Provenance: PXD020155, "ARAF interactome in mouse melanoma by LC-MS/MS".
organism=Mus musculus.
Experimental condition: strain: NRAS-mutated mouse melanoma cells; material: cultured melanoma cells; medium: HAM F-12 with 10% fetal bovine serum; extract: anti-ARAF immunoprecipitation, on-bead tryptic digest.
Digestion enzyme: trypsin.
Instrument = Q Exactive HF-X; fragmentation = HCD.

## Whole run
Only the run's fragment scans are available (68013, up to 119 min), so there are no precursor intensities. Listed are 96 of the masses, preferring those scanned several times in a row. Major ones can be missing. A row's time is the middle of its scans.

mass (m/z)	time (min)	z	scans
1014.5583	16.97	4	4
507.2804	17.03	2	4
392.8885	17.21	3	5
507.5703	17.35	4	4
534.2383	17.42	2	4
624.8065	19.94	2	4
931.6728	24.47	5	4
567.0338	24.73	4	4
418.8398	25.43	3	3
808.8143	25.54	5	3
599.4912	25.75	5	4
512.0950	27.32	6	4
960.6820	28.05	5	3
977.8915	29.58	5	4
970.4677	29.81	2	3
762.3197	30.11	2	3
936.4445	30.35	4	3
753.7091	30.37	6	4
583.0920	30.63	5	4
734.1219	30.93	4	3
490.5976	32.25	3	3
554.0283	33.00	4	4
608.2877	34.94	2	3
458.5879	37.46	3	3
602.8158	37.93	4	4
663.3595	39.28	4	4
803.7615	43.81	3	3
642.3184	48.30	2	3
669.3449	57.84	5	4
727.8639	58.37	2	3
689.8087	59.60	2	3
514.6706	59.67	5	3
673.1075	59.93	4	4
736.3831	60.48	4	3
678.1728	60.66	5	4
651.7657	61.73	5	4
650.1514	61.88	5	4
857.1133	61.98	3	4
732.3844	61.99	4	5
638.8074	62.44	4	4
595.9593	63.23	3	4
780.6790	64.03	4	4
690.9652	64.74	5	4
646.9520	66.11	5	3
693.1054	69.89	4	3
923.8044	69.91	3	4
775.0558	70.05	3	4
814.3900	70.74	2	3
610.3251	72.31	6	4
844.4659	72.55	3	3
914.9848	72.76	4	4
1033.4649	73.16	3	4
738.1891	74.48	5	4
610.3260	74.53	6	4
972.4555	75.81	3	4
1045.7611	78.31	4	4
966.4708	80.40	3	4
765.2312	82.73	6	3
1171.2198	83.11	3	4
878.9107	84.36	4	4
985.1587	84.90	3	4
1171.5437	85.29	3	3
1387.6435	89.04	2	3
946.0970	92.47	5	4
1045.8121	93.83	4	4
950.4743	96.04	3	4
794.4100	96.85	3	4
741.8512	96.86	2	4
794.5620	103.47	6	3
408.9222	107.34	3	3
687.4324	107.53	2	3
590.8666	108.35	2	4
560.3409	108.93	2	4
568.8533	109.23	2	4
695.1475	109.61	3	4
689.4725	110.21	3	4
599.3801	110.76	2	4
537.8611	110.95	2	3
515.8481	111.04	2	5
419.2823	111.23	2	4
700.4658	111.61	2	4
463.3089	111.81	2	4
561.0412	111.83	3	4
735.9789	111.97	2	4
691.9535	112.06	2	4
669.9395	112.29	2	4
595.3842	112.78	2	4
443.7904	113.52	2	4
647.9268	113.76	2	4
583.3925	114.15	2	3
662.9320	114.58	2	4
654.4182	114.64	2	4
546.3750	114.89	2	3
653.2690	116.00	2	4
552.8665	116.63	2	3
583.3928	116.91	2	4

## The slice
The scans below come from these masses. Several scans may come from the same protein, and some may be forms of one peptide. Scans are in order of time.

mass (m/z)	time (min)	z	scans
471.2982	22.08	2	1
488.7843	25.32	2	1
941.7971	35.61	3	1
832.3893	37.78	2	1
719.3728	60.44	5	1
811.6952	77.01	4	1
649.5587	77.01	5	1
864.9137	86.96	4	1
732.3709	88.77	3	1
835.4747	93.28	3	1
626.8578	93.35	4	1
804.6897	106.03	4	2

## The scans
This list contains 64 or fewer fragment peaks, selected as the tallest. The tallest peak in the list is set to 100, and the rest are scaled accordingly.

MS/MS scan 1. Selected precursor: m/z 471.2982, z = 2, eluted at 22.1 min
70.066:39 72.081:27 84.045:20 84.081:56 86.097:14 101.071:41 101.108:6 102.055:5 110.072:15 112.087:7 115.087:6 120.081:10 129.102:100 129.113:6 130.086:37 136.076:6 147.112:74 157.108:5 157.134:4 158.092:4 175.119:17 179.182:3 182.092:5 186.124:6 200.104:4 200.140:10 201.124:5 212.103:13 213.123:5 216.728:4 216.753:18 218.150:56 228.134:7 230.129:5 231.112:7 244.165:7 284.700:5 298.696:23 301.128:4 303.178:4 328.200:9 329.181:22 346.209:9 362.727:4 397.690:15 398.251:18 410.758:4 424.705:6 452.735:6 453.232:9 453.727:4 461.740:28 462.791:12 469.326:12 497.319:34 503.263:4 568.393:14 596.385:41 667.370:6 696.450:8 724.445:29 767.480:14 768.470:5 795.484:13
Interpretation: RLQVVQAK (confident)
Fragment assignments: {"72.08": "immonium V", "84.05": "immonium Q-NH3", "84.08": "immonium K-NH3", "86.10": "immonium L/I", "101.07": "immonium Q", "101.11": "immonium K", "112.09": "immonium R-NH3", "129.10": "y1-H2O", "129.11": "a1", "130.09": "y1-NH3", "147.11": "y1", "200.10": "int(QA)", "200.14": "y2-H2O", "201.12": "y2-NH3", "218.15": "y2", "228.13": "int(QV)", "298.70": "b5²⁺", "328.20": "y3-H2O", "329.18": "y3-NH3", "346.21": "y3", "362.73": "b6²⁺", "398.25": "b3", "469.33": "a4", "497.32": "b4", "568.39": "a5", "596.39": "b5", "696.45": "a6", "724.45": "b6", "795.48": "b7"}

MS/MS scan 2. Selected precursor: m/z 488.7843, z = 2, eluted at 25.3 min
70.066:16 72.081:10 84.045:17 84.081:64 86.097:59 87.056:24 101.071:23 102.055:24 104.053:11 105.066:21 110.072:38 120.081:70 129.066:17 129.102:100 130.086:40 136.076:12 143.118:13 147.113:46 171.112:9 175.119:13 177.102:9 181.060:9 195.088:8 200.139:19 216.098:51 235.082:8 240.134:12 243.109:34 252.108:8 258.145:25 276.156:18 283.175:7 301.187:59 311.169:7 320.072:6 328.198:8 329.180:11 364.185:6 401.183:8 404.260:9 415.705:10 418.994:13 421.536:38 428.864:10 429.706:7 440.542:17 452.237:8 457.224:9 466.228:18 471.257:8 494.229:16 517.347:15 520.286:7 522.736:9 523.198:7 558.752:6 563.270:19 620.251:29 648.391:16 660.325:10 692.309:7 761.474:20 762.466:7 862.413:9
Interpretation: SQLMLTRK (confident)
Fragment assignments: {"84.05": "immonium Q-NH3", "84.08": "immonium K-NH3", "86.10": "immonium L/I", "101.07": "immonium Q", "104.05": "immonium M", "129.10": "y1-H2O", "130.09": "y1-NH3", "147.11": "y1", "216.10": "b2", "301.19": "a3", "311.17": "b3-H2O", "329.18": "b3", "404.26": "y3", "517.35": "y4", "648.39": "y5", "761.47": "y6"}

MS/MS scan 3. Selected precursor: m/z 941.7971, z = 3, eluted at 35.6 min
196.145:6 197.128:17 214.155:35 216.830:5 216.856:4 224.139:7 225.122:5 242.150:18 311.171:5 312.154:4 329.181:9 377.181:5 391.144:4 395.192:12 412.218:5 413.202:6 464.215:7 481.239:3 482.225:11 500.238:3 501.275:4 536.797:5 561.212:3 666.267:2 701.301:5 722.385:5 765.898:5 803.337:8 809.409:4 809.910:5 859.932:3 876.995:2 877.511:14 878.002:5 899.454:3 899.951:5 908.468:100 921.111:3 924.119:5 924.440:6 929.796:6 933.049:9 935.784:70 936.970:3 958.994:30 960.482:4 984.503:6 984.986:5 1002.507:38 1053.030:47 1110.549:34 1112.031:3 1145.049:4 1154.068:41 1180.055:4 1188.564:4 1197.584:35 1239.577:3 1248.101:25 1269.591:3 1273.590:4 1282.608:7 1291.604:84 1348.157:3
Interpretation: QLSTSSDTSTPTSSGSQVAASTSQPVRR (confident)
Fragment assignments: {"197.13": "int(PV)", "214.16": "a2", "224.14": "b2-H2O", "225.12": "b2-NH3", "242.15": "b2", "311.17": "b3-H2O", "312.15": "b3-NH3", "329.18": "b3", "391.14": "int(TSSD)", "412.22": "b4-H2O", "413.20": "b4-NH3", "500.24": "b5-NH3", "501.28": "y9²⁺", "536.80": "y10²⁺", "701.30": "b7-H2O", "722.39": "y14²⁺", "765.90": "y15²⁺", "803.34": "b8-NH3", "809.41": "y16²⁺", "809.91": "y16²⁺ iso1", "859.93": "y17²⁺", "899.45": "y18-H2O²⁺", "899.95": "y18-NH3²⁺", "908.47": "y18²⁺", "935.78": "precursor-H2O³⁺", "958.99": "y19²⁺", "984.50": "y9-NH3", "1002.51": "y20²⁺", "1053.03": "y21²⁺", "1110.55": "y22²⁺", "1145.05": "y23-H2O²⁺", "1154.07": "y23²⁺", "1188.56": "y24-H2O²⁺", "1197.58": "y24²⁺", "1239.58": "y25-NH3²⁺", "1248.10": "y25²⁺", "1282.61": "y26-H2O²⁺", "1291.60": "y26²⁺", "1348.16": "y27²⁺"}

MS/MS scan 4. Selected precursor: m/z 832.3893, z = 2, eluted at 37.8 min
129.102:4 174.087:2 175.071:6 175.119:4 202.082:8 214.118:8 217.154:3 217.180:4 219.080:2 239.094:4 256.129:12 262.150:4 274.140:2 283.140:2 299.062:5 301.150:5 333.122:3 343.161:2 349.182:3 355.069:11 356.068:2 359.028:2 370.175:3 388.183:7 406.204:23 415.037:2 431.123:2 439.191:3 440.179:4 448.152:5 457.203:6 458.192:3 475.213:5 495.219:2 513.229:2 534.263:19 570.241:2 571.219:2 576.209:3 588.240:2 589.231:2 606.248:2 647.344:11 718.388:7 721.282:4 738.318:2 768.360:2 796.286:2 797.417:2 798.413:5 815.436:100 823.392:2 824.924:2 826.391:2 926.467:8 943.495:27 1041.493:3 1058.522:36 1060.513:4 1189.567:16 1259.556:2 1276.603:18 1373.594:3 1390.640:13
Interpretation: SSVNSMDQPALQGSSR (confident)
Fragment assignments: {"174.09": "int(NS-CO)", "175.07": "b2", "175.12": "y1", "202.08": "int(NS)", "214.12": "int(VN)", "219.08": "int(SM)", "256.13": "b3-H2O", "262.15": "y2", "274.14": "b3", "283.14": "int(SVN-H2O)", "301.15": "int(SVN)", "333.12": "int(NSM)", "349.18": "y3", "370.18": "b4-H2O", "388.18": "b4", "406.20": "y4", "448.15": "int(NSMD)", "457.20": "b5-H2O", "458.19": "b5-NH3", "475.21": "b5", "534.26": "y5", "588.24": "b6-H2O", "589.23": "b6-NH3", "606.25": "b6", "647.34": "y6", "718.39": "y7", "721.28": "b7", "798.41": "y8-NH3", "815.44": "y8", "823.39": "precursor-H2O²⁺", "926.47": "y9-NH3", "943.50": "y9", "1041.49": "y10-NH3", "1058.52": "y10", "1189.57": "y11", "1259.56": "y12-NH3", "1276.60": "y12", "1390.64": "y13"}

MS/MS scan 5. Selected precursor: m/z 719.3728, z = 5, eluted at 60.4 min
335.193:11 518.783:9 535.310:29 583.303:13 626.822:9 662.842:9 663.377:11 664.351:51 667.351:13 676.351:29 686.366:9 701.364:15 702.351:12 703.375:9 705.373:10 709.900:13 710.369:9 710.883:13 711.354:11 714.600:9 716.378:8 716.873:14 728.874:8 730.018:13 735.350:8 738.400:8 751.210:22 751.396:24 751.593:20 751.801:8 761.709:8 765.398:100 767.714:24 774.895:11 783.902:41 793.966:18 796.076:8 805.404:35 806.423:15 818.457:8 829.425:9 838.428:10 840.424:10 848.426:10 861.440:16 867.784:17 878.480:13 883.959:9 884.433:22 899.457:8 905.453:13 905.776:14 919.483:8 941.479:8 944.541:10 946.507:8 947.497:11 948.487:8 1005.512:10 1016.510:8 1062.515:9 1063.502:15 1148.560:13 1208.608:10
Interpretation: TDHGRDKLIESVSQPSENHGILVSNITESLSTK via the M+1 peak (fairly confident)
Fragment assignments: {"335.19": "y3", "518.78": "b9²⁺", "535.31": "y5", "583.30": "b10²⁺", "626.82": "b11²⁺", "664.35": "y6", "667.35": "b12-H2O²⁺", "676.35": "b12²⁺", "711.35": "b13-NH3²⁺", "730.02": "b20³⁺", "765.40": "y7", "767.71": "b21³⁺", "774.90": "b14-H2O²⁺", "783.90": "b14²⁺", "805.40": "b22³⁺", "838.43": "b23³⁺", "878.48": "y8", "905.45": "b25³⁺", "1148.56": "b10-NH3"}

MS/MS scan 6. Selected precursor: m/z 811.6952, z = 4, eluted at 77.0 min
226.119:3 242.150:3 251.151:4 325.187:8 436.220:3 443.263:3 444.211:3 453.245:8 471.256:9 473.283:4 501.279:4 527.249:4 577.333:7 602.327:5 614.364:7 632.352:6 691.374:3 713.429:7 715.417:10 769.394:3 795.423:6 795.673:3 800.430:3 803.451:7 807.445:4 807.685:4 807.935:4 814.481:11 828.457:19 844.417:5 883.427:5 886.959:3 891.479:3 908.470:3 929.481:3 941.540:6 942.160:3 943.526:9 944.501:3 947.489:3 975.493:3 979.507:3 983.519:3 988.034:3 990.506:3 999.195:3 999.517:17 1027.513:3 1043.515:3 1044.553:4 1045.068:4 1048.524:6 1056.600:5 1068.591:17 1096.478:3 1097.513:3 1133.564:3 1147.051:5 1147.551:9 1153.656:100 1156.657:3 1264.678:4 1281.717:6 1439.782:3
Interpretation: QVERHLQHQLGGFLETTLSKLPNLESLR (tentative)
Fragment assignments: {"807.45": "precursor-NH3⁴⁺", "828.46": "y7", "886.96": "b15²⁺", "891.48": "b7", "941.54": "y8", "979.51": "b17-NH3²⁺", "988.03": "y18²⁺", "1044.55": "b18²⁺", "1156.66": "y10"}

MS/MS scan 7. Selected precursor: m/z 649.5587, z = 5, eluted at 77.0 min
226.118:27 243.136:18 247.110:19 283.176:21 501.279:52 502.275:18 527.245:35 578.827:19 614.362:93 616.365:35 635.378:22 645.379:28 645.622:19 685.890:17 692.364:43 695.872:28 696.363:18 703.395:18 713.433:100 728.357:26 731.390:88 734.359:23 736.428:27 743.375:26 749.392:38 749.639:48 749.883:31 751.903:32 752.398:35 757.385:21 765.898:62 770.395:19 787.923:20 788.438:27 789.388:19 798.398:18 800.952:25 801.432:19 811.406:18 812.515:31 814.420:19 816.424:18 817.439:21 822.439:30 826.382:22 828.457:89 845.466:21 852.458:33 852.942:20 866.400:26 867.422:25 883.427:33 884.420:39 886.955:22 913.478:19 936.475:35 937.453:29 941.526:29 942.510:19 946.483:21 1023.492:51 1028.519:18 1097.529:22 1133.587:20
Interpretation: QVERHLQHQLGGFLETTLSKLPNLESLR (fairly confident)
Fragment assignments: {"578.83": "y10²⁺", "635.38": "y11²⁺", "685.89": "y12²⁺", "692.36": "b12²⁺", "736.43": "y13²⁺", "757.39": "b13-NH3²⁺", "765.90": "b13²⁺", "800.95": "y14²⁺", "822.44": "b14²⁺", "828.46": "y7", "886.96": "b15²⁺", "941.53": "y8", "1028.52": "b8"}

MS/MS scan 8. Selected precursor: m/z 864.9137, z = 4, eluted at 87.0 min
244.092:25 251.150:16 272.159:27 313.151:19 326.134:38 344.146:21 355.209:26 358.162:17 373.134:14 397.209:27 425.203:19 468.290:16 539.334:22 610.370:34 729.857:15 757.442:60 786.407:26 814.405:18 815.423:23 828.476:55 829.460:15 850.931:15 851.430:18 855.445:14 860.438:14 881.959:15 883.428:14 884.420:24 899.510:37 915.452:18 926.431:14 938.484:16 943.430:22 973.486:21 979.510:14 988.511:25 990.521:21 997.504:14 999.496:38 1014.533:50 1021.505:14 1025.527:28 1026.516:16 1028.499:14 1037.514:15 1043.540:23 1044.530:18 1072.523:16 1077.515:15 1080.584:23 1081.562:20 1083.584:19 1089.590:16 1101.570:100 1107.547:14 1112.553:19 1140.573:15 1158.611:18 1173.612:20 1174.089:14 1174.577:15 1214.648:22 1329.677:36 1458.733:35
Interpretation: EVDVQSLKGSPDEENEEIEDLSDAAFAALHAK (confident)
Fragment assignments: {"244.09": "int(EN)", "251.15": "int(LH)", "326.13": "b3-H2O", "344.15": "b3", "355.21": "y3", "358.16": "int(IED)", "373.13": "int(EEN)", "425.20": "b4-H2O", "468.29": "y4", "539.33": "y5", "610.37": "y6", "729.86": "y14²⁺", "757.44": "y7", "786.41": "y15²⁺", "828.48": "y8", "850.93": "y16²⁺", "851.43": "y16²⁺ iso1", "899.51": "y9", "915.45": "y17²⁺", "938.48": "b9-H2O", "943.43": "b17²⁺", "997.50": "y10-NH3", "1014.53": "y10", "1025.53": "b10-H2O", "1026.52": "b10-NH3", "1028.50": "y19-NH3²⁺", "1043.54": "b10", "1101.57": "y11", "1140.57": "b11", "1214.65": "y12", "1329.68": "y13", "1458.73": "y14"}

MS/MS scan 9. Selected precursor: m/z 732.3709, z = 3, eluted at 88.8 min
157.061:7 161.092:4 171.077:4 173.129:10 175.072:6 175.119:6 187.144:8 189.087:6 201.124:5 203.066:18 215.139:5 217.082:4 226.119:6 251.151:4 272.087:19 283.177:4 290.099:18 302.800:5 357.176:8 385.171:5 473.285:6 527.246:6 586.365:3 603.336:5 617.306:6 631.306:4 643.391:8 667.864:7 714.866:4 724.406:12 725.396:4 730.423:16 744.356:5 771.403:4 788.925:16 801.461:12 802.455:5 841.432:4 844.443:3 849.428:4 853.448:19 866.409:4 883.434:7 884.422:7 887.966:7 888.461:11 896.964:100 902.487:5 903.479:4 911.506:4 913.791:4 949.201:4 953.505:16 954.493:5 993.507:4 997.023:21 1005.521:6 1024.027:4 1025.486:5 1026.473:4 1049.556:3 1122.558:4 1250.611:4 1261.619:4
Interpretation: SDSISEELERFTASGIANLR (confident)
Fragment assignments: {"173.13": "int(SI-CO)", "175.07": "a2", "175.12": "y1", "189.09": "int(SE-CO)", "201.12": "int(SI)", "203.07": "b2", "217.08": "int(SE)", "272.09": "b3-H2O", "290.10": "b3", "385.17": "b4-H2O", "473.29": "y4", "586.37": "y5", "603.34": "y11²⁺", "643.39": "y6", "667.86": "y12²⁺", "724.41": "y13²⁺", "730.42": "y7", "788.93": "y14²⁺", "801.46": "y8", "844.44": "y15-H2O²⁺", "853.45": "y15²⁺", "887.97": "y16-H2O²⁺", "888.46": "y16-H2O²⁺ iso1", "896.96": "y16²⁺", "953.51": "y17²⁺", "997.02": "y18²⁺"}

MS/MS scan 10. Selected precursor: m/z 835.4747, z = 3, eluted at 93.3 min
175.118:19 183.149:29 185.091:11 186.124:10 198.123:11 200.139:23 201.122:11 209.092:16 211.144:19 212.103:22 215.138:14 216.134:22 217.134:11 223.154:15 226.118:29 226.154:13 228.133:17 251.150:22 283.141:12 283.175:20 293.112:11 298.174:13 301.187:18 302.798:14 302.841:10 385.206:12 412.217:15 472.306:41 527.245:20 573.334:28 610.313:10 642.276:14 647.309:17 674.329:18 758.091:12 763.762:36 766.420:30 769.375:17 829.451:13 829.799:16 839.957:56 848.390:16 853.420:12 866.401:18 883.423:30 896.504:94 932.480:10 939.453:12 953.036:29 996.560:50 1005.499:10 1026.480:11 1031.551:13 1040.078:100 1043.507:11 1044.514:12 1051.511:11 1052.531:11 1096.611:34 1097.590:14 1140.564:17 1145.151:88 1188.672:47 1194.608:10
Interpretation: KSPLSSILFSALDSDTRITALLR (confident)
Fragment assignments: {"175.12": "y1", "183.15": "int(PL-CO)", "185.09": "int(SP)", "198.12": "b2-H2O", "201.12": "int(LS)", "211.14": "int(PL)", "215.14": "int(IT)", "216.13": "b2", "298.17": "int(SPL)", "385.21": "int(SPLS)", "472.31": "y8²⁺", "573.33": "y10²⁺", "763.76": "y21³⁺", "766.42": "y14²⁺", "829.80": "precursor-NH3³⁺", "839.96": "y15²⁺", "896.50": "y16²⁺", "953.04": "y17²⁺", "996.56": "y18²⁺", "1031.55": "y19-NH3²⁺", "1040.08": "y19²⁺", "1096.61": "y20²⁺", "1145.15": "y21²⁺", "1188.67": "y22²⁺"}

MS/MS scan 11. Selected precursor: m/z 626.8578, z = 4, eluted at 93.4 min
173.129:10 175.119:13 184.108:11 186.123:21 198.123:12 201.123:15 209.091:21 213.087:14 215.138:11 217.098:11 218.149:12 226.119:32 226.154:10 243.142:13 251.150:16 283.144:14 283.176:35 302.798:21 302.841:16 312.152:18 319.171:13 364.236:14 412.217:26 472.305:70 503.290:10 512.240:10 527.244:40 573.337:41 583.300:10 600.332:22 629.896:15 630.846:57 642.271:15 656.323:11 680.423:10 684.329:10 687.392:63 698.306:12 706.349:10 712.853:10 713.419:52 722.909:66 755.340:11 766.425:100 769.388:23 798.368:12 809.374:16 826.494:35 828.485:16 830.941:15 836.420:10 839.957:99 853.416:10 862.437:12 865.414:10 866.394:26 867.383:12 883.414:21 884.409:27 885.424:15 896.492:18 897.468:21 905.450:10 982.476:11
The same neutral mass as scan 10, at another charge and at about the same time. Recurring here: that scan's y1, y8²⁺, y10²⁺, y14²⁺, y15²⁺ and y16²⁺.
Interpretation: KSPLSSILFSALDSDTRITALLR (fairly confident)
Fragment assignments: {"173.13": "int(LS-CO)", "175.12": "y1", "198.12": "b2-H2O", "201.12": "int(LS)", "215.14": "int(IT)", "472.31": "y8²⁺", "573.34": "y10²⁺", "583.30": "b6-NH3", "600.33": "b6", "630.85": "y11²⁺", "687.39": "y12²⁺", "713.42": "b7", "722.91": "y13²⁺", "766.43": "y14²⁺", "826.49": "b8", "830.94": "y15-H2O²⁺", "839.96": "y15²⁺", "896.49": "y16²⁺"}

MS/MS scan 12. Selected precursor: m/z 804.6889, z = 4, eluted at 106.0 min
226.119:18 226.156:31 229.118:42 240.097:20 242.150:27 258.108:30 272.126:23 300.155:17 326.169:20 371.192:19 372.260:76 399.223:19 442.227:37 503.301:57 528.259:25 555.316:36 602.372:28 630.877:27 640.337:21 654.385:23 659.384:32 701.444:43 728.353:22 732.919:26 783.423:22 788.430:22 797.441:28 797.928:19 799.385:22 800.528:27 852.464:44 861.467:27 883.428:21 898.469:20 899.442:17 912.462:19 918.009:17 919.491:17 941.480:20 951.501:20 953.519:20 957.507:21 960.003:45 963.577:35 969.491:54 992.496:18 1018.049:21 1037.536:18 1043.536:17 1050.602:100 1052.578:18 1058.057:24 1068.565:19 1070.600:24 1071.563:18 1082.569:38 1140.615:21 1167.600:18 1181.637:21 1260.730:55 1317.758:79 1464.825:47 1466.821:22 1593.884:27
Interpretation: GLIDGVVEADLVEALQEFGPISYVVVMPKK (confident)
Fragment assignments: {"226.16": "int(PK)", "229.12": "int(ID)", "240.10": "int(QE-H2O)", "242.15": "int(LQ)", "258.11": "int(QE)", "272.13": "int(DGV)", "300.16": "int(VEA)", "371.19": "int(LQE)", "372.26": "y3", "399.22": "b4", "442.23": "int(EALQ)", "503.30": "y4", "555.32": "b6", "602.37": "y5", "630.88": "y11²⁺", "654.39": "b7", "659.38": "y12²⁺", "701.44": "y6", "732.92": "y13²⁺", "783.42": "b8", "788.43": "y14-H2O²⁺", "797.44": "y14²⁺", "852.46": "y15-H2O²⁺", "861.47": "y15²⁺", "918.01": "y16²⁺", "953.52": "y17²⁺", "963.58": "y8", "969.49": "b10", "1018.05": "y18²⁺", "1050.60": "y9", "1082.57": "b11", "1181.64": "b12", "1260.73": "y11", "1317.76": "y12", "1464.83": "y13", "1593.88": "y14"}

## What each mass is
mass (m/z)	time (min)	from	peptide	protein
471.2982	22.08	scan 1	RLQVVQAK	Kansl1
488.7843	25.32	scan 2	SQLMLTRK	Kansl1
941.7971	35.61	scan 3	QLSTSSDTSTPTSSGSQVAASTSQPVRR	Kansl1
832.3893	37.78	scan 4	SSVNSMDQPALQGSSR	Kansl1
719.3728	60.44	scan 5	TDHGRDKLIESVSQPSENHGILVSNITESLSTK via the M+1 peak	Kansl1
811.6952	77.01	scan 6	QVERHLQHQLGGFLETTLSKLPNLESLR (uncertain)	Kansl1, if the peptide is right
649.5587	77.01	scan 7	QVERHLQHQLGGFLETTLSKLPNLESLR	Kansl1
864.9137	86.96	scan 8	EVDVQSLKGSPDEENEEIEDLSDAAFAALHAK	Kansl1
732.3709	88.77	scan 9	SDSISEELERFTASGIANLR	Kansl1
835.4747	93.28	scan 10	KSPLSSILFSALDSDTRITALLR	Kansl1
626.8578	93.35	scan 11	KSPLSSILFSALDSDTRITALLR	Kansl1
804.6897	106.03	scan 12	GLIDGVVEADLVEALQEFGPISYVVVMPKK	Hnrnpl

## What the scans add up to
- Scans 1, 2, 3, 4, 5, 7, 8, 9, 10 and 11: 9 peptides of KAT8 regulatory NSL complex subunit 1 (Kansl1, Q80TG1). These scans cover residues 232-247, 267-289, 304-339, 342-349, 373-392, 503-535, 757-784 and 823-854 of its 1036 residues. Scan 6 may belong here too.